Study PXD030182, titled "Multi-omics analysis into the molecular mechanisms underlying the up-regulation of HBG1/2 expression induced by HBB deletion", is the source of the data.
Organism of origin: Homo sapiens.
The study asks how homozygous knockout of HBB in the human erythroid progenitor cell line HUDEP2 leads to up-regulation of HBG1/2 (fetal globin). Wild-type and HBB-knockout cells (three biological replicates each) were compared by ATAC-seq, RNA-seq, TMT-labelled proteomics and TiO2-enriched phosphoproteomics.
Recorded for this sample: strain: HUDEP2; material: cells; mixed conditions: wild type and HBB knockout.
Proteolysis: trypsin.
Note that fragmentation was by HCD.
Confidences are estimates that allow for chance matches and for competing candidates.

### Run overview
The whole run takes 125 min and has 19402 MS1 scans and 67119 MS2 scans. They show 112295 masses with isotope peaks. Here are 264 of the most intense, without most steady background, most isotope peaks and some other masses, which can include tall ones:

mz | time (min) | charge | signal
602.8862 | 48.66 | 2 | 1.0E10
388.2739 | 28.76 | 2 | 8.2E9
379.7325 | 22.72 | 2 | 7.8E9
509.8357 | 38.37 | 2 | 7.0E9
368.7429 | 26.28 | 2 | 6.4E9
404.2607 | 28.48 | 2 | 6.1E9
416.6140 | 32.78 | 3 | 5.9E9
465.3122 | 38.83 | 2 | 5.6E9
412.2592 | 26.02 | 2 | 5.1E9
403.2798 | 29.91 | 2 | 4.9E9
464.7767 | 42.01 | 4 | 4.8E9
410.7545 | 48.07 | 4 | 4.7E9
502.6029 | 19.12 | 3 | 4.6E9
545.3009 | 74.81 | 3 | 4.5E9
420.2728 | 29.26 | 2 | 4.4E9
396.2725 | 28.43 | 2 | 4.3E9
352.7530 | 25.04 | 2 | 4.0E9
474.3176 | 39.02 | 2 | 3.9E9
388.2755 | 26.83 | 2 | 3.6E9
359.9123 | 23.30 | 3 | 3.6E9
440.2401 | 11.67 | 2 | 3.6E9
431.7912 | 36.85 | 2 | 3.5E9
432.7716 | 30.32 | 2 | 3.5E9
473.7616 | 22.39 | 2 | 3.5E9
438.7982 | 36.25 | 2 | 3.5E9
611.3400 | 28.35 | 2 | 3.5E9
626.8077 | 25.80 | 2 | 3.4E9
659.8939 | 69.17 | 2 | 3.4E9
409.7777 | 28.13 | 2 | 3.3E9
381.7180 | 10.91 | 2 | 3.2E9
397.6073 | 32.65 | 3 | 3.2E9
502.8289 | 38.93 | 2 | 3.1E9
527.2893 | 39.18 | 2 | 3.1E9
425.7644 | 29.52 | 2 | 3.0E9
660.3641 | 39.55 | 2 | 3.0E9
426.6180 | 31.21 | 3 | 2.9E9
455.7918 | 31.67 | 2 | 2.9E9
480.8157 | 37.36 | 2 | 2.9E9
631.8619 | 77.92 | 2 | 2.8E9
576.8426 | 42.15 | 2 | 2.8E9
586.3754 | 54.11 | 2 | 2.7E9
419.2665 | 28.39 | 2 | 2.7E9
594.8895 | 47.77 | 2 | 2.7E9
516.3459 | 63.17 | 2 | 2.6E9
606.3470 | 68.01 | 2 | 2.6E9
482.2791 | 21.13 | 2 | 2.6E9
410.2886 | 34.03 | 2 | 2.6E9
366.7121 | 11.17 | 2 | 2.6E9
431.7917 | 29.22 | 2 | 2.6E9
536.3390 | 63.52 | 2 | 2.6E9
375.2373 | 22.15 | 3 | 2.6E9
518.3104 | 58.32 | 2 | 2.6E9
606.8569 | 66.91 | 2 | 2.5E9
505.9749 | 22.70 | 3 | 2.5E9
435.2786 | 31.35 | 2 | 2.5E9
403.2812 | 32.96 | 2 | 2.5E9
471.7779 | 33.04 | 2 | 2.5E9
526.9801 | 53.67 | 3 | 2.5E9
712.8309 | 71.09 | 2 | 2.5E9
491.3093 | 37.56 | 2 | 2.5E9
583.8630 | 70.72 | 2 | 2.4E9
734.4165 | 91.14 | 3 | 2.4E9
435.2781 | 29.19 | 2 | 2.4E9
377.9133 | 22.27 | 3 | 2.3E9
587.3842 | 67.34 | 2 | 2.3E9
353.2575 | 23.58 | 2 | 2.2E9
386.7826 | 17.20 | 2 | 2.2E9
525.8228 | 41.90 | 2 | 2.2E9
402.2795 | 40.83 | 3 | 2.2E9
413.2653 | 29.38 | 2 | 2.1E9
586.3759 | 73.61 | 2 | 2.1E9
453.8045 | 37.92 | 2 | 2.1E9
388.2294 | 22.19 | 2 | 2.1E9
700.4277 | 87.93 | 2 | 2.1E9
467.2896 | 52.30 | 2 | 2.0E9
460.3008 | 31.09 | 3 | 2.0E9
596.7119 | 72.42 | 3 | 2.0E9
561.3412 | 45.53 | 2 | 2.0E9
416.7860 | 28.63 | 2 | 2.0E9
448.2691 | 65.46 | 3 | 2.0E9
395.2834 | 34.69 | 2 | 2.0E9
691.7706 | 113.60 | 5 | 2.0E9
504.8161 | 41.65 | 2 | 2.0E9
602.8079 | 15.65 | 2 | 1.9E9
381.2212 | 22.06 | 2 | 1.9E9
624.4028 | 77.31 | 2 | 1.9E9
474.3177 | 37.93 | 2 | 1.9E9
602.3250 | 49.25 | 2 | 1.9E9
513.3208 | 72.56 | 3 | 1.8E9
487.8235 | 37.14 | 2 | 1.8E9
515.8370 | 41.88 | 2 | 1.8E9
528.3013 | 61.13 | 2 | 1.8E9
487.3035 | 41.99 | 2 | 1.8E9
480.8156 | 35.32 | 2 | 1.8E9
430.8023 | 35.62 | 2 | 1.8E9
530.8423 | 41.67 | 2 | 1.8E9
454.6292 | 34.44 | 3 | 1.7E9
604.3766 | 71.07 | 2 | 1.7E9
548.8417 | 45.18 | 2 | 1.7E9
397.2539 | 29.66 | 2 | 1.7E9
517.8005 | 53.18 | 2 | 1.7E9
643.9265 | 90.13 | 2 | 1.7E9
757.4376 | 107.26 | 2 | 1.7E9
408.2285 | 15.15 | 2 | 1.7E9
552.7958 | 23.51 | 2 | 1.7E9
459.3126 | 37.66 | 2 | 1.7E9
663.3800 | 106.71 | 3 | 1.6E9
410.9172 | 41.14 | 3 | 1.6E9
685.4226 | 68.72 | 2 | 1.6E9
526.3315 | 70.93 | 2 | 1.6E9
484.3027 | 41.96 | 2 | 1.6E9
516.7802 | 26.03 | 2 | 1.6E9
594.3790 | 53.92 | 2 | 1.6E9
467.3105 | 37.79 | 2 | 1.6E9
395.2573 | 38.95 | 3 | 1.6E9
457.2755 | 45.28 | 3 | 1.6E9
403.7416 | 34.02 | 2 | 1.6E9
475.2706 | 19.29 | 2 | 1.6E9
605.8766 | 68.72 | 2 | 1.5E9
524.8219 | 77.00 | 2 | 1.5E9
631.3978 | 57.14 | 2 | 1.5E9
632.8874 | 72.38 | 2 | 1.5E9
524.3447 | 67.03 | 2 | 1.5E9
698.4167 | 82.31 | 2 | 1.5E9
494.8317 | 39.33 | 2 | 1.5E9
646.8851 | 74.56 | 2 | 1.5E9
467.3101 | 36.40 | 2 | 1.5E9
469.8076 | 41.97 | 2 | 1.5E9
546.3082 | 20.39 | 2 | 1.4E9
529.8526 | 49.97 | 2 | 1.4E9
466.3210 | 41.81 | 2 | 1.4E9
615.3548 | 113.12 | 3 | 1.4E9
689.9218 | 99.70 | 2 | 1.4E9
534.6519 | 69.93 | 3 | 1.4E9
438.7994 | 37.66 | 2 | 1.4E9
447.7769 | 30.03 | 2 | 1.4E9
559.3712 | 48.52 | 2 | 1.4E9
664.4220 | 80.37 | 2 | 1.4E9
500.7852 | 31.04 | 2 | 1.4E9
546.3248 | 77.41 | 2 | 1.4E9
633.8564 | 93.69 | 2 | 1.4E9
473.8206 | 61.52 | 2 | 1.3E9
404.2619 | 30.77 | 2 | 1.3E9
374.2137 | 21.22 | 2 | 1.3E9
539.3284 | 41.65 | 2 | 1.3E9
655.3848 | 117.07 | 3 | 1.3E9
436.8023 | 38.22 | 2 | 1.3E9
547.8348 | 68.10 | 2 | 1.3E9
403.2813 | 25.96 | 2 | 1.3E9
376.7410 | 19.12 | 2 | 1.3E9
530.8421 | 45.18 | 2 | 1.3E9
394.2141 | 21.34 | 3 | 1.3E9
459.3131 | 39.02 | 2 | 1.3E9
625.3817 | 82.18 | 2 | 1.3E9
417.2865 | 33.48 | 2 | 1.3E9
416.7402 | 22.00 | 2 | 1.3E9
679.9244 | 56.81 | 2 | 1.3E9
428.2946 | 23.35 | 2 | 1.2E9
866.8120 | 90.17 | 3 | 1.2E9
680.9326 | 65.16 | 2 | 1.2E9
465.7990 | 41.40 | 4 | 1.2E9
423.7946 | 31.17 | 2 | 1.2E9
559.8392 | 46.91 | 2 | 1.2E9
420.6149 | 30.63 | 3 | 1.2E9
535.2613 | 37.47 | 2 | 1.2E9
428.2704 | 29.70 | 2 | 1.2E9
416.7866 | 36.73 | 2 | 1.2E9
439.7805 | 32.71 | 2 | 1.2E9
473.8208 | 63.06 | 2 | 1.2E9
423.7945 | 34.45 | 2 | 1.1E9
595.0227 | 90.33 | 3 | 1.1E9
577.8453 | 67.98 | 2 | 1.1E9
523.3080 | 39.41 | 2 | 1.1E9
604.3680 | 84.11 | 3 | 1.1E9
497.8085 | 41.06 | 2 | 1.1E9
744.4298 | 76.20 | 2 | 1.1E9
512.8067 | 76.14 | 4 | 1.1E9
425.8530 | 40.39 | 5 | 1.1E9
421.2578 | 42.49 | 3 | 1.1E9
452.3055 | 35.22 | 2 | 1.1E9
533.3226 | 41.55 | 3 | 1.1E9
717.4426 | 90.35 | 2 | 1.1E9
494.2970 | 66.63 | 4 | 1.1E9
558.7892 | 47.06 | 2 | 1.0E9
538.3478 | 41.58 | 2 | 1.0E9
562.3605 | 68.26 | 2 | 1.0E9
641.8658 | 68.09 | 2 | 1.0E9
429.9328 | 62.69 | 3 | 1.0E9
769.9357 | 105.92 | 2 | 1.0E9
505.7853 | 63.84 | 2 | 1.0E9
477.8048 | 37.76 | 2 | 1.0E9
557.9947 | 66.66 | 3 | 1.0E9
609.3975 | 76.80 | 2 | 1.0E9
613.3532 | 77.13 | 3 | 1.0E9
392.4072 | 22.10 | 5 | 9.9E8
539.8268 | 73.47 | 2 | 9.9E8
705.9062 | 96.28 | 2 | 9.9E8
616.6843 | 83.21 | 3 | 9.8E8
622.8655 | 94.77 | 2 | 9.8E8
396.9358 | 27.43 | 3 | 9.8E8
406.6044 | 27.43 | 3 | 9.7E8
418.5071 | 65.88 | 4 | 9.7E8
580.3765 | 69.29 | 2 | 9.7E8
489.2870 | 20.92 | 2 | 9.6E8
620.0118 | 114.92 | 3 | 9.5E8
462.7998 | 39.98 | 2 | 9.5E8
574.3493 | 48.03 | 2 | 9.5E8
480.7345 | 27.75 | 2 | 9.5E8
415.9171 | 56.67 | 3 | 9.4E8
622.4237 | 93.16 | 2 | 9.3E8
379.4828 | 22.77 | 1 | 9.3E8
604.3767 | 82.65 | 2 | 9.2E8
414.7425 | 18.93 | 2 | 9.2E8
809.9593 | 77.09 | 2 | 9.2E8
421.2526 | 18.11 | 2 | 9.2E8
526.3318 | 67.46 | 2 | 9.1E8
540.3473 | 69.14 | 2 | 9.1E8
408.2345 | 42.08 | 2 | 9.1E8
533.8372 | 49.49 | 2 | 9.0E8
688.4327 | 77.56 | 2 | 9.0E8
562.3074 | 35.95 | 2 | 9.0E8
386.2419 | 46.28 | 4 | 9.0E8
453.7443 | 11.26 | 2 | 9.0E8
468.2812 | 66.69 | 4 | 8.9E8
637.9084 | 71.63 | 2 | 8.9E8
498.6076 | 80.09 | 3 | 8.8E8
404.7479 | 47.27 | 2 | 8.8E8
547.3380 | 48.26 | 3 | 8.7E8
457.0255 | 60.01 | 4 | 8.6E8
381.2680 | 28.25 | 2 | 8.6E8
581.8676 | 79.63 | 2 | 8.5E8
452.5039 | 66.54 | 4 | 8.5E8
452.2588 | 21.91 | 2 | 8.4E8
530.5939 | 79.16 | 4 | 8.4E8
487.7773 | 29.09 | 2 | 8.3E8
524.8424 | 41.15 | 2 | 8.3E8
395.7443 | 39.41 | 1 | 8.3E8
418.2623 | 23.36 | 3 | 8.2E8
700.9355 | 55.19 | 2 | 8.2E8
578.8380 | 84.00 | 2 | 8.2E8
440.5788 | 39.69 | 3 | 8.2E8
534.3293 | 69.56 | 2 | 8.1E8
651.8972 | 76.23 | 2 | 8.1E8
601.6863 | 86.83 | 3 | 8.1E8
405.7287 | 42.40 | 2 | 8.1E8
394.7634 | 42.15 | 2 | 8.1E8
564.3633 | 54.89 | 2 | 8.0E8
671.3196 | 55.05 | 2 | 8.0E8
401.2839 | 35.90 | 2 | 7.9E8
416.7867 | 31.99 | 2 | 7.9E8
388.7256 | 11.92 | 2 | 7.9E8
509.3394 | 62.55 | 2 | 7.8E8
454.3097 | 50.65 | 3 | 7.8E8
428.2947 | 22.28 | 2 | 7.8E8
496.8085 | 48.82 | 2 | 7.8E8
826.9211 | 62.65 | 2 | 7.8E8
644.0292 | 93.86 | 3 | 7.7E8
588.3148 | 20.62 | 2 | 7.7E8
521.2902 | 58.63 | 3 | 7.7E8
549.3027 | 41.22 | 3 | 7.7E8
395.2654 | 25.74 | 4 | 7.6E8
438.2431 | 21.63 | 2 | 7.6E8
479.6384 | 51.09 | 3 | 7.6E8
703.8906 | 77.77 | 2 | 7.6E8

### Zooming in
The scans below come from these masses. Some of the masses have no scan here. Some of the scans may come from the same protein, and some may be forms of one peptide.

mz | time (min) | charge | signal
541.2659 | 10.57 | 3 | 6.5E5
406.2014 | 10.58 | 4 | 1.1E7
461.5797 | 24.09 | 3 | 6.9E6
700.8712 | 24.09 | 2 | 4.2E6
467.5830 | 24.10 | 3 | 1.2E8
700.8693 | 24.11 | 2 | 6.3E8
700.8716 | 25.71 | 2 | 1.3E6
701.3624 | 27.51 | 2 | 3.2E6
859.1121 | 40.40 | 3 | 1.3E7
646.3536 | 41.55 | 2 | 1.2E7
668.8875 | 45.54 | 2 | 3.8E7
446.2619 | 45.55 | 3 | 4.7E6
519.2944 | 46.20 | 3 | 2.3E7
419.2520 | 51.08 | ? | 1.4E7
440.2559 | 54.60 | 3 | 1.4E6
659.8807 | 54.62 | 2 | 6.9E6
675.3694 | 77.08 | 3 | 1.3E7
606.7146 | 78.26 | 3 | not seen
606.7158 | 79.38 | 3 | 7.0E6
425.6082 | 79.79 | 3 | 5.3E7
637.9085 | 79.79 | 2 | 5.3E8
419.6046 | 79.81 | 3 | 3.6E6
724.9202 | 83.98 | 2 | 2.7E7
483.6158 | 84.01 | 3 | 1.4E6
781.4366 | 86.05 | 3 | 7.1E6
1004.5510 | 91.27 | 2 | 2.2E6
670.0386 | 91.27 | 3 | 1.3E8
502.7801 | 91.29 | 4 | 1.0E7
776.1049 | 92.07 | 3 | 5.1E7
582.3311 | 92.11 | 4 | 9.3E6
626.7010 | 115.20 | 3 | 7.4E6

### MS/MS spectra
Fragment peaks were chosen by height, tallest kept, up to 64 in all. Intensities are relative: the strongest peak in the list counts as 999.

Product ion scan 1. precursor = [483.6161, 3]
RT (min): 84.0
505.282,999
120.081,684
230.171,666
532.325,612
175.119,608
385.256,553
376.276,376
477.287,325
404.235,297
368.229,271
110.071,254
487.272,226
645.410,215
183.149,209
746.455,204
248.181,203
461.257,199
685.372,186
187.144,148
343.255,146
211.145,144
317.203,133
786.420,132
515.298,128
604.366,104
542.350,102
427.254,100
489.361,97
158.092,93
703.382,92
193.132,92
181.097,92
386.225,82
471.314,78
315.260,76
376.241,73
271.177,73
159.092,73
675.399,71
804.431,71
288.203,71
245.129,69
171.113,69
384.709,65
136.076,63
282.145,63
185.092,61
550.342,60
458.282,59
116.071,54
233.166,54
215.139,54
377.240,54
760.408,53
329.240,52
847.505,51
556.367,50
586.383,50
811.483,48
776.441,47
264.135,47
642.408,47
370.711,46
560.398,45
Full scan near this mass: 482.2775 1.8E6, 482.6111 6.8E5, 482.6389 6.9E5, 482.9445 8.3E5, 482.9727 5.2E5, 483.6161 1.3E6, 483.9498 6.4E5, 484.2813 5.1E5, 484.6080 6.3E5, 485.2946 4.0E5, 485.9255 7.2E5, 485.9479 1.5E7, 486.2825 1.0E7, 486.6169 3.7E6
Candidate peptides:
#1 [TMT6plex]-SSTPTTIFPIR, confident, 99%
Assignments: 120.081 = immonium F, 158.092 = y1-NH3, 175.119 = y1, 183.149 = internal PI-CO, 187.144 = internal TI-CO, 193.132 = y3^2+, 211.145 = internal PI, 215.139 = internal TI, 230.171 = tag ion, 245.129 = internal FP, 271.177 = y2-NH3, 288.203 = y2, 317.203 = b1, 368.229 = y3-NH3, 376.241 = a2, 385.256 = y3, 386.225 = b2-H2O, 404.235 = b2, 477.287 = a3, 487.272 = b3-H2O, 505.282 = b3, 515.298 = y4-NH3, 532.325 = y4, 645.410 = y5, 685.372 = b5-H2O, 703.382 = b5, 746.455 = y6, 776.441 = a6, 786.420 = b6-H2O, 804.431 = b6, 847.505 = y7

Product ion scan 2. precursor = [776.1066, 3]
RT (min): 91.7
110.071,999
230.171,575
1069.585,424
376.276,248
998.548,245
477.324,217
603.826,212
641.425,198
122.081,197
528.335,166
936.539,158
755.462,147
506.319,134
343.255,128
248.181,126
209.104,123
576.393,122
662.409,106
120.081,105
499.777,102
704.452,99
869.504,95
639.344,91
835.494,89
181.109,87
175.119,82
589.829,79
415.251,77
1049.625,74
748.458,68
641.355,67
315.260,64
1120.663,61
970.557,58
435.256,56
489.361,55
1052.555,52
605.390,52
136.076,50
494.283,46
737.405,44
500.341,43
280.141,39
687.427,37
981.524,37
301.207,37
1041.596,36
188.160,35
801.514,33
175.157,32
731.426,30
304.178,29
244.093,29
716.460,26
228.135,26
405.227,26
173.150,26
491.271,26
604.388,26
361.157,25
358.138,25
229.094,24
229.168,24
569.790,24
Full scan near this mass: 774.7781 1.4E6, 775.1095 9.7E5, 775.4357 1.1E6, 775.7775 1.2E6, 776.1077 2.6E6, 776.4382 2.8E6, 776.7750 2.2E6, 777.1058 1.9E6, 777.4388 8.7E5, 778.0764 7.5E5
Candidate peptides:
#1 [TMT6plex]-ANLLNNEAHAITMQVTK[TMT6plex], confident, 99%
Assignments: 110.071 = immonium H, 181.109 = internal AH-CO, 209.104 = internal AH, 228.135 = internal NL, 229.094 = internal NN, 230.171 = tag ion, 244.093 = internal NE, 280.141 = internal AHA, 301.207 = b1, 358.138 = internal NNE, 361.157 = internal TMQ, 376.276 = y1, 415.251 = b2, 477.324 = y2, 500.341 = a3, 528.335 = b3, 576.393 = y3, 603.826 = b9^2+, 639.344 = b10^2+, 641.425 = b4, 687.427 = y4-NH3, 704.452 = y4, 737.405 = b12-H2O^2+, 755.462 = b5, 835.494 = y5, 869.504 = b6, 936.539 = y6, 970.557 = a7, 981.524 = b7-NH3, 998.548 = b7, 1041.596 = a8, 1049.625 = y7, 1052.555 = b8-NH3, 1069.585 = b8, 1120.663 = y8

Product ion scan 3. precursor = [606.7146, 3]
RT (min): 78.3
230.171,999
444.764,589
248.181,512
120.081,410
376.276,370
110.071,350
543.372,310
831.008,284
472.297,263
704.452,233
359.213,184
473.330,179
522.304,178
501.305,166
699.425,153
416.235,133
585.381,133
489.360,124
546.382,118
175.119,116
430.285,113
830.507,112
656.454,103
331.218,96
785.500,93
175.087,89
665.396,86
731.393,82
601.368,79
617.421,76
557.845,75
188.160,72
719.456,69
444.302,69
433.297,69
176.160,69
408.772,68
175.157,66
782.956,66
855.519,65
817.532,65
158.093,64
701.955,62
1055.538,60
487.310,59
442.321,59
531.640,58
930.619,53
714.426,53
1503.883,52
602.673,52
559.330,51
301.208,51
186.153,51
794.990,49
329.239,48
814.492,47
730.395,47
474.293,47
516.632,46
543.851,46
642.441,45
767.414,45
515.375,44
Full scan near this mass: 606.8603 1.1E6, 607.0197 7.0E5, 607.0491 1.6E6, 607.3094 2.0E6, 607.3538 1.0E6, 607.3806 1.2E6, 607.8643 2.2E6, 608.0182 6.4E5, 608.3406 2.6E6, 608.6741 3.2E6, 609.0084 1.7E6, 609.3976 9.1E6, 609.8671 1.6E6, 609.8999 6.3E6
Candidate peptides:
#1 [TMT6plex]-AN[Deamidated]K[TMT6plex]DLISAGLK[TMT6plex], confident, 99%
Assignments: 230.171 = tag ion, 301.208 = b1, 376.276 = y1, 416.235 = b2, 444.764 = b4^2+, 489.360 = y2, 501.305 = b5^2+, 546.382 = y3, 557.845 = b6^2+, 601.368 = b7^2+, 617.421 = y4, 665.396 = b9^2+, 701.955 = y9^2+, 704.452 = y5, 817.532 = y6, 930.619 = y7

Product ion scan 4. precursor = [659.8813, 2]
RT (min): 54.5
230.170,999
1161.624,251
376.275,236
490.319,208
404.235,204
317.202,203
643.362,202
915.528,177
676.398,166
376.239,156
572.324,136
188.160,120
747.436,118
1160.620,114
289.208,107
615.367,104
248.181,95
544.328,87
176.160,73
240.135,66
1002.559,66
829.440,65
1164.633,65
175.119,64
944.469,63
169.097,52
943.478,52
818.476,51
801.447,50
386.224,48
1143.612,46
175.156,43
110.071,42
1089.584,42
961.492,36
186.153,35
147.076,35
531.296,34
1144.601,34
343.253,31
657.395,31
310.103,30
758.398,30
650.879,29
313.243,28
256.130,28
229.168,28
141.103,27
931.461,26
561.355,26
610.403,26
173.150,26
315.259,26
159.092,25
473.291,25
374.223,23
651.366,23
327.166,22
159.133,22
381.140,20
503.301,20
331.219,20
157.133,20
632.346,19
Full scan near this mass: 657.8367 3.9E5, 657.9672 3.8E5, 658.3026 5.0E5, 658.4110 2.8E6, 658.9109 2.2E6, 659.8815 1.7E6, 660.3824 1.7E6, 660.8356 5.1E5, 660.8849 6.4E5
Candidate peptides:
#1 [TMT6plex]-SSPAAWNK[TMT6plex], confident, 99%
Assignments: 141.103 = internal PA-CO, 159.092 = immonium W, 169.097 = internal PA, 230.170 = tag ion, 240.135 = internal PAA, 256.130 = internal SPA, 289.208 = a1, 317.202 = b1, 327.166 = internal SPAA, 374.223 = y4^2+, 376.239 = a2, 376.275 = y1, 386.224 = b2-H2O, 404.235 = b2, 473.291 = a3, 490.319 = y2, 544.328 = a4, 572.324 = b4, 615.367 = a5, 643.362 = b5, 650.879 = p-H2O^2+, 651.366 = p-NH3^2+, 676.398 = y3, 747.436 = y4, 801.447 = y5-NH3, 818.476 = y5, 829.440 = b6, 915.528 = y6, 943.478 = b7, 1002.559 = y7

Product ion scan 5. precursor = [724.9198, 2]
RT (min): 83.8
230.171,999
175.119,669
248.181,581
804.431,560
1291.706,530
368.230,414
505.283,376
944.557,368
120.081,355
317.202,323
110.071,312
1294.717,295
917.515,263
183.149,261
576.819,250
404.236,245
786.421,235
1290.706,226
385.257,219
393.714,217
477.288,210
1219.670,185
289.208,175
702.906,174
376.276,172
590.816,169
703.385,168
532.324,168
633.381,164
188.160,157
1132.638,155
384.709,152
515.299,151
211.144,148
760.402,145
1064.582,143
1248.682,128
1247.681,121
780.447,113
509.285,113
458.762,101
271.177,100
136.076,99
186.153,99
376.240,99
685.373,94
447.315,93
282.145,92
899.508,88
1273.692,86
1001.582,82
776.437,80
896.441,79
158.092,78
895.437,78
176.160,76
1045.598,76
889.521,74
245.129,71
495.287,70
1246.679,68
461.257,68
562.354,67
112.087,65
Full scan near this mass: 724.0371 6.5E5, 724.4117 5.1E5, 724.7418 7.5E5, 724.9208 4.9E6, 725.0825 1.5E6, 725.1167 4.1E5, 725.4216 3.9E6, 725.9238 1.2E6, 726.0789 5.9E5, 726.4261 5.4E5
The same neutral mass as scan 1, in a different charge state and at about the same time. Shared peaks include that scan's b1, b2, b3, b5, b6, y1, y3 and y4.
Candidate peptides:
#1 [TMT6plex]-SSTPTTIFPIR, confident, 99%
Assignments: 112.087 = immonium R-NH3, 120.081 = immonium F, 158.092 = y1-NH3, 175.119 = y1, 183.149 = internal PI-CO, 211.144 = internal PI, 230.171 = tag ion, 245.129 = internal FP, 271.177 = y2-NH3, 289.208 = a1, 317.202 = b1, 368.230 = y3-NH3, 376.240 = a2, 385.257 = y3, 404.236 = b2, 477.288 = a3, 505.283 = b3, 515.299 = y4-NH3, 532.324 = y4, 685.373 = b5-H2O, 703.385 = b5, 776.437 = a6, 786.421 = b6-H2O, 804.431 = b6, 889.521 = a7, 899.508 = b7-H2O, 917.515 = b7, 944.557 = y8, 1045.598 = y9, 1064.582 = b8, 1132.638 = y10

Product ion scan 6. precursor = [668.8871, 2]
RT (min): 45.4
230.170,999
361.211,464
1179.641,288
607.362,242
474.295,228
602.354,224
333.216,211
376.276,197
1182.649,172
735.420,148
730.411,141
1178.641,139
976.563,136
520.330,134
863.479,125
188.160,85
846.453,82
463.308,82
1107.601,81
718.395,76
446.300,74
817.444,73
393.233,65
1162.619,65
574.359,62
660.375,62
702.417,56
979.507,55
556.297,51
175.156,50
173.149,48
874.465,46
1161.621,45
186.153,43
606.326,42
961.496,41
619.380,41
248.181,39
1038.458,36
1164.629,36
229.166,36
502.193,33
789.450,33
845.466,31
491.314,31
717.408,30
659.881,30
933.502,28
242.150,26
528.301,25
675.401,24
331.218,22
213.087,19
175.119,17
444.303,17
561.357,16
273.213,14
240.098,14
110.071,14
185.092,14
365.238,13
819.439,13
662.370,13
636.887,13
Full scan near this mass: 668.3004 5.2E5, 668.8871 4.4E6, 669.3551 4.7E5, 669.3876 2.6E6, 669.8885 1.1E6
Candidate peptides:
#1 [TMT6plex]-MLQQSGSK[TMT6plex], confident, 99%
Assignments: 230.170 = tag ion, 242.150 = internal LQ, 333.216 = a1, 361.211 = b1, 376.276 = y1, 446.300 = a2, 463.308 = y2, 474.295 = b2, 520.330 = y3, 574.359 = a3, 602.354 = b3, 607.362 = y4, 659.881 = p-H2O^2+, 660.375 = p-NH3^2+, 702.417 = a4, 717.408 = y5-H2O, 718.395 = y5-NH3, 730.411 = b4, 735.420 = y5, 789.450 = a5, 817.444 = b5, 845.466 = y6-H2O, 846.453 = y6-NH3, 863.479 = y6, 874.465 = b6, 933.502 = a7, 961.496 = b7, 976.563 = y7

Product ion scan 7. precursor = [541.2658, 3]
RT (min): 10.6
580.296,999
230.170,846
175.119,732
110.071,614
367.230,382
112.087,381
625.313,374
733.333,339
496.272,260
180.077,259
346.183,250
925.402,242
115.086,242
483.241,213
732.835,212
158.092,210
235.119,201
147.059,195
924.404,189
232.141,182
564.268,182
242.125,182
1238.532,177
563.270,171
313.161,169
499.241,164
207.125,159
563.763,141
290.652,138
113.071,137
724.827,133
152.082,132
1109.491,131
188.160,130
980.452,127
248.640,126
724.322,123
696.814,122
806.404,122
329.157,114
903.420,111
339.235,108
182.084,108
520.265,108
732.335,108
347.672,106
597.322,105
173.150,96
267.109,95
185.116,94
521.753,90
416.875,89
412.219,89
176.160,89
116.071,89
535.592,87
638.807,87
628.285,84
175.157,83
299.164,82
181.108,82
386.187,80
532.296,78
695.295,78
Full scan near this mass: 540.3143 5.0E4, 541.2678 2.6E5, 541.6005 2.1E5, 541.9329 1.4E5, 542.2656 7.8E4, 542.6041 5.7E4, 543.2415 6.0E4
Candidate peptides:
#1 [+229.1629]-HEEC[+71.0371]SRPHNGR, fairly confident, 90%
Assignments: 110.071 = immonium H, 112.087 = immonium R-NH3, 158.092 = y1-NH3, 175.119 = y1, 207.125 = internal PH-CO, 230.170 = tag ion, 232.141 = y2, 235.119 = internal PH, 242.125 = y4^2+, 248.640 = b2^2+, 290.652 = y5^2+, 313.161 = b3^2+, 329.157 = y3-NH3, 339.235 = a1, 346.183 = y3, 367.230 = b1, 412.219 = y7^2+, 483.241 = y4, 496.272 = b2, 499.241 = y8^2+, 521.753 = b6^2+, 535.592 = p-NH3^3+, 563.270 = y5-NH3, 563.763 = y9^2+, 564.268 = y9^2+ iso1, 580.296 = y5, 597.322 = a3, 625.313 = b3, 628.285 = y10^2+, 638.807 = b8^2+, 806.404 = y7-NH3, 980.452 = y8-NH3, 1109.491 = y9-NH3, 1238.532 = y10-NH3

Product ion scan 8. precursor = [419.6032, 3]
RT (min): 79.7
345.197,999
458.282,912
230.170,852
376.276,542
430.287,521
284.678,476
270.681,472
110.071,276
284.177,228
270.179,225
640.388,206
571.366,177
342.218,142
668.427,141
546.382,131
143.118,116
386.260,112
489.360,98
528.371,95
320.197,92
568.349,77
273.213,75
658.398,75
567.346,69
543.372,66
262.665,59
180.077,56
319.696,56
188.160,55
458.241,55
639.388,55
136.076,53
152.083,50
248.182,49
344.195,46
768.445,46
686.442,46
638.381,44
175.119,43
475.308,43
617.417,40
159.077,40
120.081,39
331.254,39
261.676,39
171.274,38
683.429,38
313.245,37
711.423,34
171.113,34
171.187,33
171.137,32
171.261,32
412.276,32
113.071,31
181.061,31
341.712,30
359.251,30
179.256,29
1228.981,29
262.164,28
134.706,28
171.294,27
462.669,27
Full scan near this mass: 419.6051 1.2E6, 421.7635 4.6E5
Against scan 3, the neutral mass is about 561.33 Da lighter. The peaks in common include that scan's y1, y2, y3 and y4.
Candidate peptides:
#1 [TMT6plex]-DLIS[Dehydrated]AGLK[TMT6plex], fairly confident, 90%
Assignments: 143.118 = internal GL-CO, 171.113 = internal GL, 230.170 = tag ion, 345.197 = b1, 359.251 = y1-NH3, 376.276 = y1, 430.287 = a2, 458.282 = b2, 489.360 = y2, 528.371 = y3-H2O, 543.372 = a3, 546.382 = y3, 571.366 = b3, 617.417 = y4, 640.388 = b4, 668.427 = y5-H2O, 683.429 = a5, 686.442 = y5, 711.423 = b5, 768.445 = b6

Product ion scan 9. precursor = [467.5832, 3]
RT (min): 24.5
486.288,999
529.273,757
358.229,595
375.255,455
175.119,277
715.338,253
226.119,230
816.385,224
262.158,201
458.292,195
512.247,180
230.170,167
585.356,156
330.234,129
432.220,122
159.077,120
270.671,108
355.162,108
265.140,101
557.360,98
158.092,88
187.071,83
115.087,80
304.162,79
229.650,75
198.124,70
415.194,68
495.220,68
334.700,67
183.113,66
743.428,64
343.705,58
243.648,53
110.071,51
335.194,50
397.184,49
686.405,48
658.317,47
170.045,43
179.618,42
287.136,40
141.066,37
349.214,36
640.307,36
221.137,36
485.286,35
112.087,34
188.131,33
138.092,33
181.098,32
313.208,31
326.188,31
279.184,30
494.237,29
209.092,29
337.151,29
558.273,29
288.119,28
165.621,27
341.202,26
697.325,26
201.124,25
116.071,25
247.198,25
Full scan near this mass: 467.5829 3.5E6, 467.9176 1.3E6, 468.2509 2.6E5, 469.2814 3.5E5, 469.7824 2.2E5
Candidate peptides:
#1 [TMT6plex]-QQVTGEPQER, confident, 99%
Assignments: 112.087 = immonium R-NH3, 141.066 = internal TG-H2O, 158.092 = y1-NH3, 159.077 = internal TG, 175.119 = y1, 183.113 = internal VT-H2O, 187.071 = internal GE, 198.124 = internal PQ-CO, 201.124 = internal VT, 226.119 = internal PQ, 230.170 = tag ion, 265.140 = y4^2+, 287.136 = y2-NH3, 288.119 = internal TGE, 304.162 = y2, 330.234 = a1, 337.151 = internal EPQ-H2O, 355.162 = internal EPQ, 358.229 = b1, 415.194 = y3-NH3, 432.220 = y3, 458.292 = a2, 486.288 = b2, 512.247 = y4-NH3, 529.273 = y4, 557.360 = a3, 585.356 = b3, 640.307 = y5-H2O, 658.317 = y5, 686.405 = b4, 697.325 = y6-H2O, 715.338 = y6, 743.428 = b5, 816.385 = y7

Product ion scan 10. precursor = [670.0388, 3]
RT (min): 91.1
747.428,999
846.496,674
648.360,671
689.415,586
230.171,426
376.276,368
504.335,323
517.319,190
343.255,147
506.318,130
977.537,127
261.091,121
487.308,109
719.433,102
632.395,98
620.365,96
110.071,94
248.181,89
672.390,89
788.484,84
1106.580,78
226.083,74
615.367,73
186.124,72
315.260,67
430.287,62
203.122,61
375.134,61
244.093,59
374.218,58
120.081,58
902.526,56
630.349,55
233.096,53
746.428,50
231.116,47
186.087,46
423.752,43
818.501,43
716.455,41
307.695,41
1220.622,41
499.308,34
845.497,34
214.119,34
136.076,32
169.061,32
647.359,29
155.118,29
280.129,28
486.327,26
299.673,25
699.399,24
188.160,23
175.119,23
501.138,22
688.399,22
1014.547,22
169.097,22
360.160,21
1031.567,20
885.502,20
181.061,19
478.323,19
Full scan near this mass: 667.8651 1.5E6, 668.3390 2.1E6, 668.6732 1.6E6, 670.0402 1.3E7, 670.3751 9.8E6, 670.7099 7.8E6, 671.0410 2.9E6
Candidate peptides:
#1 [TMT6plex]-ISSMVVMENVGQQK[TMT6plex], confident, 99%
Assignments: 186.087 = internal GQ, 186.124 = internal NV-CO, 203.122 = internal MV-CO, 214.119 = internal NV, 226.083 = internal EN-H2O, 230.171 = tag ion, 231.116 = internal MV, 233.096 = internal ME-CO, 244.093 = internal EN, 261.091 = internal ME, 315.260 = a1, 343.255 = b1, 360.160 = internal VME, 375.134 = internal MEN, 376.276 = y1, 430.287 = b2, 486.327 = y2-H2O, 487.308 = y2-NH3, 499.308 = b3-H2O, 504.335 = y2, 517.319 = b3, 615.367 = y3-NH3, 620.365 = a4, 630.349 = b4-H2O, 632.395 = y3, 648.360 = b4, 672.390 = y4-NH3, 689.415 = y4, 719.433 = a5, 747.428 = b5, 788.484 = y5, 818.501 = a6, 846.496 = b6, 885.502 = y6-NH3, 902.526 = y6, 977.537 = b7, 1014.547 = y7-NH3, 1031.567 = y7, 1106.580 = b8, 1220.622 = b9

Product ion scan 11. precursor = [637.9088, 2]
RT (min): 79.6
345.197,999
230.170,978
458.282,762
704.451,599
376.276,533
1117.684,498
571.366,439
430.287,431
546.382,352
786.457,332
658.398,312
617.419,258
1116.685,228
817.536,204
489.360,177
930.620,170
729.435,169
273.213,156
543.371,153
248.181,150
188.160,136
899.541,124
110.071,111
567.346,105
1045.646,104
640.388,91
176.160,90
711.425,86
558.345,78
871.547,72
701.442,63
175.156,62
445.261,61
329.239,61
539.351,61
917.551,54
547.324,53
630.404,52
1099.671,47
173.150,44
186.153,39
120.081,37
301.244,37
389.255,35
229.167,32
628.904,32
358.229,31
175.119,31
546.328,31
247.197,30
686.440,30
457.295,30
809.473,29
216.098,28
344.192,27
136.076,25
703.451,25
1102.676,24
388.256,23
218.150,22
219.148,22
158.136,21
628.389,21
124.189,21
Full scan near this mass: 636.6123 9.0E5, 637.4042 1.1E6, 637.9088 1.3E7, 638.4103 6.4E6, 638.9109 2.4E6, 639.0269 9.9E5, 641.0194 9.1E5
Compared with scan 8, the neutral mass is about 18.02 Da heavier. The peaks in common include scan 8's b1, b2, b3, y1, y2, y3 and y4. Shifted by that mass: that scan's b4 to 658.398, b5 to 729.435, b6 to 786.457, y5 to 704.451.
Candidate peptides:
#1 [TMT6plex]-DLISAGLK[TMT6plex], confident, 99%
Assignments: 216.098 = internal SAG, 230.170 = tag ion, 345.197 = b1, 376.276 = y1, 430.287 = a2, 457.295 = y7-NH3^2+, 458.282 = b2, 489.360 = y2, 543.371 = a3, 546.382 = y3, 571.366 = b3, 617.419 = y4, 628.904 = p-H2O^2+, 630.404 = a4, 640.388 = b4-H2O, 658.398 = b4, 686.440 = y5-H2O, 701.442 = a5, 704.451 = y5, 711.425 = b5-H2O, 729.435 = b5, 786.457 = b6, 817.536 = y6, 871.547 = a7, 899.541 = b7, 930.620 = y7

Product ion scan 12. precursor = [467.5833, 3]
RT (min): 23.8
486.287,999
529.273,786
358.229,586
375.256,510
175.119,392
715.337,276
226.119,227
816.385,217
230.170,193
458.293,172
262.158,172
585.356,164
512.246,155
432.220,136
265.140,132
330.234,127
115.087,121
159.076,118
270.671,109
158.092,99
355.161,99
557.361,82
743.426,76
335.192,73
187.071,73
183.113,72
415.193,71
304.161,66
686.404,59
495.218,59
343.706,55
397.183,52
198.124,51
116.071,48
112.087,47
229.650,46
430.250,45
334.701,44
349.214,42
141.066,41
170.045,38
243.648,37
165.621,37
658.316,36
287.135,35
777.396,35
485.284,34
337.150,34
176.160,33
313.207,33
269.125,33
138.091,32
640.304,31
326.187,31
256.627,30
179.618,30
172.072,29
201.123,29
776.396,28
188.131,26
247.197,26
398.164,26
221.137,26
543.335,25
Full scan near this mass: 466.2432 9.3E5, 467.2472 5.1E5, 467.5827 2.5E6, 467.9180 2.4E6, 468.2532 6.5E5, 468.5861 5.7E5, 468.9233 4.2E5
Same precursor as scan 9. Shared peaks include that scan's y1, y2, y3, y4, y4^2+, y5, y6 and y7.
Candidate peptides:
#1 [TMT6plex]-QQVTGEPQER, confident, 99%
Assignments: 112.087 = immonium R-NH3, 141.066 = internal TG-H2O, 158.092 = y1-NH3, 159.076 = internal TG, 175.119 = y1, 183.113 = internal VT-H2O, 187.071 = internal GE, 198.124 = internal PQ-CO, 201.123 = internal VT, 226.119 = internal PQ, 230.170 = tag ion, 256.627 = y4-NH3^2+, 265.140 = y4^2+, 287.135 = y2-NH3, 304.161 = y2, 330.234 = a1, 337.150 = internal EPQ-H2O, 355.161 = internal EPQ, 358.229 = b1, 415.193 = y3-NH3, 432.220 = y3, 458.293 = a2, 486.287 = b2, 512.246 = y4-NH3, 529.273 = y4, 557.361 = a3, 585.356 = b3, 640.304 = y5-H2O, 658.316 = y5, 686.404 = b4, 715.337 = y6, 743.426 = b5, 816.385 = y7

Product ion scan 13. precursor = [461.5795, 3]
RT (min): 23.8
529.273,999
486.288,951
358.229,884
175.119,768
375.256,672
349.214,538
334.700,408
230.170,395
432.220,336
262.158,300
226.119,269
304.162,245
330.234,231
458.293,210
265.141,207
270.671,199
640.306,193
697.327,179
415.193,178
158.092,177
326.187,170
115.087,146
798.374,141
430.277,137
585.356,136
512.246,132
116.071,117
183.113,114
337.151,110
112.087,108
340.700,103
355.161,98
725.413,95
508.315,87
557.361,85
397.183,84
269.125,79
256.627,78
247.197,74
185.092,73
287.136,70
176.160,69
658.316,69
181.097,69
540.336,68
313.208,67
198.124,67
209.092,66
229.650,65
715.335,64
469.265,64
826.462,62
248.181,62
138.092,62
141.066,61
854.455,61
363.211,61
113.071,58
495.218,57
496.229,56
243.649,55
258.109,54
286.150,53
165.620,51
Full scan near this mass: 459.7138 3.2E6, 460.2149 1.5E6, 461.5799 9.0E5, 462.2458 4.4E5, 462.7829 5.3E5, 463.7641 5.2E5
Against scan 9, the neutral mass is about 18.01 Da lighter. Recurring here: scan 9's b3, y1, y2, y3, y4, y4^2+, y5 and y6. Shifted by that mass: that scan's b5 to 725.413, y7 to 798.374.
Candidate peptides:
#1 [TMT6plex]-QQVT[Dehydrated]GEPQER, fairly confident, 90%
Assignments: 112.087 = immonium R-NH3, 113.071 = internal T[Dehydrated]G-CO, 141.066 = internal T[Dehydrated]G, 158.092 = y1-NH3, 175.119 = y1, 183.113 = internal VT[Dehydrated], 198.124 = internal PQ-CO, 226.119 = internal PQ, 230.170 = tag ion, 256.627 = y4-NH3^2+, 258.109 = internal QE, 265.141 = y4^2+, 286.150 = y2-H2O, 287.136 = y2-NH3, 304.162 = y2, 330.234 = a1, 337.151 = internal EPQ-H2O, 355.161 = internal EPQ, 358.229 = b1, 415.193 = y3-NH3, 432.220 = y3, 458.293 = a2, 469.265 = b2-NH3, 486.288 = b2, 512.246 = y4-NH3, 529.273 = y4, 557.361 = a3, 585.356 = b3, 640.306 = y5-H2O, 658.316 = y5, 697.327 = y6-H2O, 715.335 = y6, 725.413 = b5, 798.374 = y7, 826.462 = a6, 854.455 = b6

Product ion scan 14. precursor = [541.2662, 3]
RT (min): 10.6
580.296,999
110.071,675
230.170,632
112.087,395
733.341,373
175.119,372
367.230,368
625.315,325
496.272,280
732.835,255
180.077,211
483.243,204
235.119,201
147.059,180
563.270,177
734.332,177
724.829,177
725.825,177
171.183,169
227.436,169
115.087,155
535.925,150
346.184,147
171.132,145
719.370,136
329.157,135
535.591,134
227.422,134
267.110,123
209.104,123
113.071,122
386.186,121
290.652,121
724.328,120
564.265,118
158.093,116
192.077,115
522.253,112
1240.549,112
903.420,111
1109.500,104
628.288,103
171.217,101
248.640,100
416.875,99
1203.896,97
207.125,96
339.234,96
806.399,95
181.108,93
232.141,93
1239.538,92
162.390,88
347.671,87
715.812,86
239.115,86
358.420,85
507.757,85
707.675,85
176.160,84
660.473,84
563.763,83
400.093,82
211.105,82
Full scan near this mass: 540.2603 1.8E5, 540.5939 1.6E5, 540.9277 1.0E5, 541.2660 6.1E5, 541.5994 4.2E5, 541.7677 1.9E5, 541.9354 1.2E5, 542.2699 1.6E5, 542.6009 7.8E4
Same precursor as scan 7 and at about the same time. Shared peaks include scan 7's y1, y2, y3, y4, y5, y5^2+, y9^2+ and y10^2+.
Candidate peptides:
#1 [+229.1629]-HEEC[+71.0371]SRPHNGR, fairly confident, 90%
Assignments: 110.071 = immonium H, 112.087 = immonium R-NH3, 158.093 = y1-NH3, 175.119 = y1, 207.125 = internal PH-CO, 230.170 = tag ion, 232.141 = y2, 235.119 = internal PH, 248.640 = b2^2+, 290.652 = y5^2+, 329.157 = y3-NH3, 339.234 = a1, 346.184 = y3, 367.230 = b1, 483.243 = y4, 496.272 = b2, 535.591 = p-NH3^3+, 535.925 = p-NH3^3+ iso1, 563.270 = y5-NH3, 563.763 = y9^2+, 580.296 = y5, 625.315 = b3, 628.288 = y10^2+, 719.370 = y6-NH3, 806.399 = y7-NH3, 1109.500 = y9-NH3

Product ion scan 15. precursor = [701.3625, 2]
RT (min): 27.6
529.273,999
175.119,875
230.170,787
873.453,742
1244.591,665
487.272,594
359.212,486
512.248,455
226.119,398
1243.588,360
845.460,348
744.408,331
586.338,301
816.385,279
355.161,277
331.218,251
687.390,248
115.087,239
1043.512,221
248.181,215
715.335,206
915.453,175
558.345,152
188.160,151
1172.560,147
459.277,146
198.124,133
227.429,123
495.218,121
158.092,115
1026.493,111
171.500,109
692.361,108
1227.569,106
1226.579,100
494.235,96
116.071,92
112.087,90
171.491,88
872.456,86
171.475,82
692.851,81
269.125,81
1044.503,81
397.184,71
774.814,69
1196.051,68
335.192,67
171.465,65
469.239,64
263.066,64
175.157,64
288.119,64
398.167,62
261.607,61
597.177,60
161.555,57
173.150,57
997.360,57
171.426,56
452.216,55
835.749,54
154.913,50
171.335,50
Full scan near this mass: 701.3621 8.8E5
Against scan 12, the neutral mass is about 0.98 Da heavier. The peaks in common include scan 12's y1, y4, y6 and y7. Shifted by that mass: scan 12's b1 to 359.212, b2 to 487.272, b3 to 586.338, b4 to 687.390, b5 to 744.408.
Candidate peptides:
#1 [TMT6plex]-Q[Deamidated]QVTGEPQER, confident, 99%
Assignments: 112.087 = immonium R-NH3, 158.092 = y1-NH3, 175.119 = y1, 198.124 = internal PQ-CO, 226.119 = internal PQ, 230.170 = tag ion, 288.119 = internal TGE, 331.218 = a1, 355.161 = internal EPQ, 359.212 = b1, 459.277 = a2, 487.272 = b2, 512.248 = y4-NH3, 529.273 = y4, 558.345 = a3, 586.338 = b3, 687.390 = b4, 692.361 = p-H2O^2+, 692.851 = p-NH3^2+, 715.335 = y6, 744.408 = b5, 816.385 = y7, 845.460 = a6, 873.453 = b6, 915.453 = y8, 1026.493 = y9-NH3, 1043.512 = y9

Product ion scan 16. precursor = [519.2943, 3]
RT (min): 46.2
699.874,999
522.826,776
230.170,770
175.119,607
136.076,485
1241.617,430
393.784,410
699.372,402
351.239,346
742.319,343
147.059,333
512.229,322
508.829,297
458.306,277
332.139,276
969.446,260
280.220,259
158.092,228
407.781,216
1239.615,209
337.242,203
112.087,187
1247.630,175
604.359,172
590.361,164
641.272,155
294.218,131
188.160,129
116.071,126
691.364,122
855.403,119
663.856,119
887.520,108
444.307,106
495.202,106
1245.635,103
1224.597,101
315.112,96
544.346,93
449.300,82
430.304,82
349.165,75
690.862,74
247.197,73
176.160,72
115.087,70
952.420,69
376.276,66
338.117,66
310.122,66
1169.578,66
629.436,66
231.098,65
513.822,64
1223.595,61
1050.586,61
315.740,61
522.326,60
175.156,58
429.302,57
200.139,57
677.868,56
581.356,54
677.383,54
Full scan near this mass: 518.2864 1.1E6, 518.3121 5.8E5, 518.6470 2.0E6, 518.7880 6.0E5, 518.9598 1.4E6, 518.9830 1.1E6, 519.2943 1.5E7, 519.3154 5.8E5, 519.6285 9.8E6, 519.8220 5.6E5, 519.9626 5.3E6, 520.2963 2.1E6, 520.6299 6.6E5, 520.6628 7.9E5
Candidate peptides:
#1 [+229.1629]-K[+229.1629]NITEYC[+71.0371]R, fairly confident, 90%
Assignments: 112.087 = immonium R-NH3, 136.076 = immonium Y, 158.092 = y1-NH3, 175.119 = y1, 230.170 = tag ion, 231.098 = internal TE, 294.218 = b1^2+, 310.122 = internal YC[+71.0371]-CO, 332.139 = y2-NH3, 338.117 = internal YC[+71.0371], 349.165 = y2, 351.239 = b2^2+, 407.781 = b3^2+, 449.300 = b4-H2O^2+, 458.306 = b4^2+, 495.202 = y3-NH3, 512.229 = y3, 513.822 = b5-H2O^2+, 522.826 = b5^2+, 604.359 = b6^2+, 641.272 = y4, 742.319 = y5, 855.403 = y6, 952.420 = y7-NH3, 969.446 = y7

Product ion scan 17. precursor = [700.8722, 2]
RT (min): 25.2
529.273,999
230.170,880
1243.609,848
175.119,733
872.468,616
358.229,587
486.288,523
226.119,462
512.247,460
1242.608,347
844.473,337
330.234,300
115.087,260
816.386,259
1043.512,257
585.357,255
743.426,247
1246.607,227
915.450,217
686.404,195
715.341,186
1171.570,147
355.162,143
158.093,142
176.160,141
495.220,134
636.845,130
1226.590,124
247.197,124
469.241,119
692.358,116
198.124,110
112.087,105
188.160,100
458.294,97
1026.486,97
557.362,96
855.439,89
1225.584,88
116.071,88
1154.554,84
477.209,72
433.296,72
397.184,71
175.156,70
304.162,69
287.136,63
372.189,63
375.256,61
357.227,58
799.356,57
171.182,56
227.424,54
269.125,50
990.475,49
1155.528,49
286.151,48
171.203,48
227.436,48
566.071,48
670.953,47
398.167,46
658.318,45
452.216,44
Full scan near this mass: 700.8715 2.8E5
The same neutral mass as scan 12, in a different charge state. Recurring here: scan 12's b4, b5, y1, y2, y4, y5, y6 and y7.
Candidate peptides:
#1 [TMT6plex]-QQVTGEPQER, confident, 99%
Assignments: 112.087 = immonium R-NH3, 158.093 = y1-NH3, 175.119 = y1, 198.124 = internal PQ-CO, 226.119 = internal PQ, 230.170 = tag ion, 286.151 = y2-H2O, 287.136 = y2-NH3, 304.162 = y2, 330.234 = a1, 355.162 = internal EPQ, 358.229 = b1, 458.294 = a2, 486.288 = b2, 512.247 = y4-NH3, 529.273 = y4, 557.362 = a3, 585.357 = b3, 658.318 = y5, 686.404 = b4, 692.358 = p-NH3^2+, 715.341 = y6, 743.426 = b5, 799.356 = y7-NH3, 816.386 = y7, 844.473 = a6, 855.439 = b6-NH3, 872.468 = b6, 915.450 = y8, 1026.486 = y9-NH3, 1043.512 = y9

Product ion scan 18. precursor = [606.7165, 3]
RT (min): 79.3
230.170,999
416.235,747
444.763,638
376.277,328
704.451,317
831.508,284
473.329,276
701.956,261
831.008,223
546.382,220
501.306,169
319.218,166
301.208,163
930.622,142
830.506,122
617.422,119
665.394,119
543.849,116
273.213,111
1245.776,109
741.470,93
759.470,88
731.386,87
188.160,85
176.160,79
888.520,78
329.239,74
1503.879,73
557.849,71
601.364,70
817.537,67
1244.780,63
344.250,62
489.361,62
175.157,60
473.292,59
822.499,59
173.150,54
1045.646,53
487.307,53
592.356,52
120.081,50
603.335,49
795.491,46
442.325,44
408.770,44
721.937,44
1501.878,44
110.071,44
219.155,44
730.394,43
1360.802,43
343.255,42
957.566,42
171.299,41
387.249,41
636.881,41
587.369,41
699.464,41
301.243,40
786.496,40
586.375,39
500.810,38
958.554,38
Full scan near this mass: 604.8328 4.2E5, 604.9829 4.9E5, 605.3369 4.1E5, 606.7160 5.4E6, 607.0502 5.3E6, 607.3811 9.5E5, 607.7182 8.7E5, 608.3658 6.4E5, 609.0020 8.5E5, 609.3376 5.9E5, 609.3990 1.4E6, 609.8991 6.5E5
The same precursor as scan 3. Shared peaks include that scan's y1, y2, y3, y4, y5, y6, y7 and y9^2+.
Candidate peptides:
#1 [TMT6plex]-AN[Deamidated]K[TMT6plex]DLISAGLK[TMT6plex], confident, 99%
Assignments: 230.170 = tag ion, 273.213 = a1, 301.208 = b1, 376.277 = y1, 387.249 = b3^2+, 416.235 = b2, 444.763 = b4^2+, 473.292 = internal N[Deamidated]K[TMT6plex], 489.361 = y2, 501.306 = b5^2+, 546.382 = y3, 557.849 = b6^2+, 586.375 = internal K[TMT6plex]DL, 592.356 = b7-H2O^2+, 601.364 = b7^2+, 617.422 = y4, 636.881 = b8^2+, 665.394 = b9^2+, 699.464 = internal K[TMT6plex]DLI, 701.956 = y9^2+, 704.451 = y5, 721.937 = b10^2+, 759.470 = y10^2+, 817.537 = y6, 888.520 = b4, 930.622 = y7, 1045.646 = y8

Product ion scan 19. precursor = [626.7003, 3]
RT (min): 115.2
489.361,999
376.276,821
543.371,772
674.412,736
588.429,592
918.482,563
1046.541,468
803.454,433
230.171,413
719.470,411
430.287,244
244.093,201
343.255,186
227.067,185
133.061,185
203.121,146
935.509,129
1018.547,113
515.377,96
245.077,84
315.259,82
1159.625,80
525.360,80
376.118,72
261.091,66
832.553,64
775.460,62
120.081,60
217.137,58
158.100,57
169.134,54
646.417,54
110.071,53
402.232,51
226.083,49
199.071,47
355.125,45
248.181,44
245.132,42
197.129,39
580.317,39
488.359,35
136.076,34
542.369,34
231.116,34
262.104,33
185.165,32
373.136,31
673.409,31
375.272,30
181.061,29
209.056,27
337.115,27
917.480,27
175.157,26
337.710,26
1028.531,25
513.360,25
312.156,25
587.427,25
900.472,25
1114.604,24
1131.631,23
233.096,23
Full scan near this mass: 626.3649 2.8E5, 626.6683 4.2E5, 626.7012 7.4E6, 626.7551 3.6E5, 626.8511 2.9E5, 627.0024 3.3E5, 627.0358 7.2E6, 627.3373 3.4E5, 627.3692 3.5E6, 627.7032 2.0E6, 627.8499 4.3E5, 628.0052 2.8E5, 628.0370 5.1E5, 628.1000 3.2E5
Candidate peptides:
#1 [TMT6plex]-ISLMEDQLMVLK[TMT6plex], confident, 99%
Assignments: 203.121 = internal MV-CO, 217.137 = internal LM-CO, 227.067 = internal ED-H2O, 230.171 = tag ion, 231.116 = internal MV, 233.096 = internal ME-CO, 244.093 = internal DQ, 245.077 = internal ED, 245.132 = internal LM, 261.091 = internal ME, 315.259 = a1, 343.255 = b1, 355.125 = internal EDQ-H2O, 373.136 = internal EDQ, 376.118 = internal MED, 376.276 = y1, 430.287 = b2, 489.361 = y2, 515.377 = a3, 525.360 = b3-H2O, 543.371 = b3, 588.429 = y3, 646.417 = a4, 674.412 = b4, 719.470 = y4, 775.460 = a5, 803.454 = b5, 832.553 = y5, 900.472 = b6-H2O, 918.482 = b6, 1018.547 = a7, 1028.531 = b7-H2O, 1046.541 = b7, 1131.631 = a8, 1159.625 = b8

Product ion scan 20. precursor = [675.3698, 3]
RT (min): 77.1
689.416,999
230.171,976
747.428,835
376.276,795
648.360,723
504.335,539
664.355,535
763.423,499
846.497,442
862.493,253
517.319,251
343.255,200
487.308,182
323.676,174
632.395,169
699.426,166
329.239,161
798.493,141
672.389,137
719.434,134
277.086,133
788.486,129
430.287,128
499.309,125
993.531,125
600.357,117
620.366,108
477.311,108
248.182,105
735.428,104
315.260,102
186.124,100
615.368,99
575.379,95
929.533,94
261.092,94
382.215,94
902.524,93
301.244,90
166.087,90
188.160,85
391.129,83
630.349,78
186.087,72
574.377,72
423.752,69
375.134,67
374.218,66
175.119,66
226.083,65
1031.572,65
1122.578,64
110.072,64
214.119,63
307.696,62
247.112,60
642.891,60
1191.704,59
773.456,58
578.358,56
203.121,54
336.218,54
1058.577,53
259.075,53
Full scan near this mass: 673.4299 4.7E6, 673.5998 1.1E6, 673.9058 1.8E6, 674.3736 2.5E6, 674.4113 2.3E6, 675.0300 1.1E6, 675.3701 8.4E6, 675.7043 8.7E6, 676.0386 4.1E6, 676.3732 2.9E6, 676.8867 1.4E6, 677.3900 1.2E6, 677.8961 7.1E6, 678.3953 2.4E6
Against scan 10, this peptide measures about 15.99 Da heavier. Shared peaks include scan 10's b6, y1, y2, y3, y4, y5, y6 and y7. Moved by the same mass: that scan's b7 to 993.531, b8 to 1122.578.
Candidate peptides:
#1 [TMT6plex]-ISSMVVM[Oxidation]ENVGQQK[TMT6plex], confident, 99%
Assignments: 186.087 = internal GQ, 186.124 = internal NV-CO, 214.119 = internal NV, 230.171 = tag ion, 247.112 = internal VM[Oxidation], 259.075 = internal M[Oxidation]E-H2O, 277.086 = internal M[Oxidation]E, 315.260 = a1, 343.255 = b1, 376.276 = y1, 391.129 = internal M[Oxidation]EN, 430.287 = b2, 487.308 = y2-NH3, 499.309 = b3-H2O, 504.335 = y2, 517.319 = b3, 615.368 = y3-NH3, 620.366 = a4, 630.349 = b4-H2O, 632.395 = y3, 648.360 = b4, 672.389 = y4-NH3, 689.416 = y4, 719.434 = a5, 747.428 = b5, 788.486 = y5, 846.497 = b6, 902.524 = y6, 929.533 = b7-CH4SO, 993.531 = b7, 1031.572 = y7, 1058.577 = b8-CH4SO, 1122.578 = b8

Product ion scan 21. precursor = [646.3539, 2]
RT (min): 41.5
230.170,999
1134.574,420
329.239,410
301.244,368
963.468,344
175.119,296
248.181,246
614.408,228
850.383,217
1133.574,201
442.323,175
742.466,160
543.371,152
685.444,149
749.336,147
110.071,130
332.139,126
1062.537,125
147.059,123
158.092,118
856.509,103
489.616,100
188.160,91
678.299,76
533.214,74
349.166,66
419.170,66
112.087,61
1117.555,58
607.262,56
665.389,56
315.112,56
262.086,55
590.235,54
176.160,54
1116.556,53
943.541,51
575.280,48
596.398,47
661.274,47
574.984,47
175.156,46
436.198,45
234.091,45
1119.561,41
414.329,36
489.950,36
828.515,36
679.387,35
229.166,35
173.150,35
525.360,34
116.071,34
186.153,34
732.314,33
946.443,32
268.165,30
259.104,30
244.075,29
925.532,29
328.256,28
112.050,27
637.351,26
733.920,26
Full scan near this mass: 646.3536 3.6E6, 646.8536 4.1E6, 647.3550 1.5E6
Candidate peptides:
#1 [+229.1629]-VLTAAGNSC[+71.0371]R, fairly confident, 90%
Assignments: 112.087 = immonium R-NH3, 158.092 = y1-NH3, 175.119 = y1, 230.170 = tag ion, 234.091 = internal SC[+71.0371]-CO, 244.075 = internal SC[+71.0371]-H2O, 259.104 = internal GNS, 262.086 = internal SC[+71.0371], 301.244 = a1, 329.239 = b1, 332.139 = y2-NH3, 349.166 = y2, 414.329 = a2, 419.170 = y3-NH3, 436.198 = y3, 442.323 = b2, 525.360 = b3-H2O, 533.214 = y4-NH3, 543.371 = b3, 590.235 = y5-NH3, 596.398 = b4-H2O, 607.262 = y5, 614.408 = b4, 637.351 = p-H2O^2+, 661.274 = y6-NH3, 678.299 = y6, 685.444 = b5, 732.314 = y7-NH3, 742.466 = b6, 749.336 = y7, 828.515 = a7, 850.383 = y8, 856.509 = b7, 925.532 = b8-H2O, 943.541 = b8, 946.443 = y9-NH3, 963.468 = y9

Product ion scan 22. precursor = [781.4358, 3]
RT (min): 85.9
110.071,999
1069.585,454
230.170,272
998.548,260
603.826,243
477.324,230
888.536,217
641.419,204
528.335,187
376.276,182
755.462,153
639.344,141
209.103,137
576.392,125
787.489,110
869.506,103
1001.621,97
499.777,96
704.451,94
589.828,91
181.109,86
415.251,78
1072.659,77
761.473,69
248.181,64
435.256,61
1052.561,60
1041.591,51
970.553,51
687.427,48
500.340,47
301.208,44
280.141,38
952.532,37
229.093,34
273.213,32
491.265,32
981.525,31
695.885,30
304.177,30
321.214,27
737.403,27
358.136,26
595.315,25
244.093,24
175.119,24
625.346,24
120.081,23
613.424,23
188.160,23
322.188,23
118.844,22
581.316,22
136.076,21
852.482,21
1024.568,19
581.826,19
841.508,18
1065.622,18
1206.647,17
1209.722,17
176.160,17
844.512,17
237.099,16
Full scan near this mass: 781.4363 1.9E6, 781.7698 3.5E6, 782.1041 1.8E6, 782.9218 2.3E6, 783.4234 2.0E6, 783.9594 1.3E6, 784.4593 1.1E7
Compared with scan 2, the neutral mass is about 15.99 Da heavier. Shared peaks include that scan's b7, b8, b9^2+, b10^2+, y1, y2, y3 and y4. Shifted by that mass: that scan's y6 to 952.532, y7 to 1065.622.
Candidate peptides:
#1 [TMT6plex]-ANLLNNEAHAITM[Oxidation]QVTK[TMT6plex], confident, 99%
Assignments: 110.071 = immonium H, 181.109 = internal AH-CO, 209.103 = internal AH, 229.093 = internal NN, 230.170 = tag ion, 244.093 = internal NE, 273.213 = a1, 280.141 = internal AHA, 301.208 = b1, 322.188 = internal HAI, 358.136 = internal NNE, 376.276 = y1, 415.251 = b2, 477.324 = y2, 500.340 = a3, 528.335 = b3, 576.392 = y3, 595.315 = b9-NH3^2+, 603.826 = b9^2+, 613.424 = a4, 639.344 = b10^2+, 641.419 = b4, 687.427 = y4-NH3, 695.885 = b11^2+, 704.451 = y4, 737.403 = y11^2+, 755.462 = b5, 787.489 = y5-CH4SO, 841.508 = a6, 852.482 = b6-NH3, 869.506 = b6, 888.536 = y6-CH4SO, 952.532 = y6, 970.553 = a7, 981.525 = b7-NH3, 998.548 = b7, 1001.621 = y7-CH4SO, 1041.591 = a8, 1052.561 = b8-NH3, 1065.622 = y7, 1069.585 = b8, 1072.659 = y8-CH4SO, 1206.647 = b9, 1209.722 = y9-CH4SO

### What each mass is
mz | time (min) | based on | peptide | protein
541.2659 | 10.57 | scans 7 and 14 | [+229.1629]-HEEC[+71.0371]SRPHNGR | THOC6
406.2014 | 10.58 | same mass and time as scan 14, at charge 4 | [+229.1629]-HEEC[+71.0371]SRPHNGR | THOC6
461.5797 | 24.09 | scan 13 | [TMT6plex]-QQVT[Dehydrated]GEPQER | AHSP
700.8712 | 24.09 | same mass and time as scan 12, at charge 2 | [TMT6plex]-QQVTGEPQER | AHSP
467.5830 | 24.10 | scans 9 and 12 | [TMT6plex]-QQVTGEPQER | AHSP
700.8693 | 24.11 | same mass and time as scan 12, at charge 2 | [TMT6plex]-QQVTGEPQER | AHSP
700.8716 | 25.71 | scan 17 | [TMT6plex]-QQVTGEPQER | AHSP
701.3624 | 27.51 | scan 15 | [TMT6plex]-Q[Deamidated]QVTGEPQER | AHSP
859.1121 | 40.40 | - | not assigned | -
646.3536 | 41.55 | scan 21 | [+229.1629]-VLTAAGNSC[+71.0371]R | THOC6
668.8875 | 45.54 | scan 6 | [TMT6plex]-MLQQSGSK[TMT6plex] | RECQL
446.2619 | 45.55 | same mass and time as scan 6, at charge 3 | [TMT6plex]-MLQQSGSK[TMT6plex] | RECQL
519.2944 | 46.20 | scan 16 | [+229.1629]-K[+229.1629]NITEYC[+71.0371]R | RECQL
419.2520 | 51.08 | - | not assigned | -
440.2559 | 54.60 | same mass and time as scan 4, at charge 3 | [TMT6plex]-SSPAAWNK[TMT6plex] | RECQL
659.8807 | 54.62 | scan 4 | [TMT6plex]-SSPAAWNK[TMT6plex] | RECQL
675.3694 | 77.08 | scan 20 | [TMT6plex]-ISSMVVM[Oxidation]ENVGQQK[TMT6plex] | RECQL
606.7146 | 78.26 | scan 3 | [TMT6plex]-AN[Deamidated]K[TMT6plex]DLISAGLK[TMT6plex] | AHSP
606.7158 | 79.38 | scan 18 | [TMT6plex]-AN[Deamidated]K[TMT6plex]DLISAGLK[TMT6plex] | AHSP
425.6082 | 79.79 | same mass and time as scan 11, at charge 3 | [TMT6plex]-DLISAGLK[TMT6plex] | AHSP
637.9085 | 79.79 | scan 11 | [TMT6plex]-DLISAGLK[TMT6plex] | AHSP
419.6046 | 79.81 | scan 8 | [TMT6plex]-DLIS[Dehydrated]AGLK[TMT6plex] | AHSP
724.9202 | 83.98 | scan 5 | [TMT6plex]-SSTPTTIFPIR | THOC6
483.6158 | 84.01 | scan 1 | [TMT6plex]-SSTPTTIFPIR | THOC6
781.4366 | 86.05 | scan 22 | [TMT6plex]-ANLLNNEAHAITM[Oxidation]QVTK[TMT6plex] | RECQL
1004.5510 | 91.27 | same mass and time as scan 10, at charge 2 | [TMT6plex]-ISSMVVMENVGQQK[TMT6plex] | RECQL
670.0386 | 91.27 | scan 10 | [TMT6plex]-ISSMVVMENVGQQK[TMT6plex] | RECQL
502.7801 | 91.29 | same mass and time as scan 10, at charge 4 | [TMT6plex]-ISSMVVMENVGQQK[TMT6plex] | RECQL
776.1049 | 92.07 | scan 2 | [TMT6plex]-ANLLNNEAHAITMQVTK[TMT6plex] | RECQL
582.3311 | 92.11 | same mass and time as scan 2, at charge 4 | [TMT6plex]-ANLLNNEAHAITMQVTK[TMT6plex] | RECQL
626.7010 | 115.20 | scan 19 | [TMT6plex]-ISLMEDQLMVLK[TMT6plex] | RECQL

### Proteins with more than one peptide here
- Scans 1, 5, 7, 14 and 21: 3 peptides of THO complex subunit 6 (THOC6, Q86W42). These scans cover residues 211-221, 248-258 and 316-325 of its 341 residues.
- Scans 2, 4, 6, 10, 16, 19, 20 and 22: 6 peptides of ATP-dependent DNA helicase Q1 (RECQL, P46063). These scans cover residues 63-70, 141-152, 426-439, 487-494, 576-592 and 630-637 of its 649 residues.
- Scans 3, 8, 9, 11, 12, 13, 15, 17 and 18: 3 peptides of Alpha-hemoglobin-stabilizing protein (AHSP, Q9NZD4). These scans cover residues 6-16 and 54-63 of its 102 residues.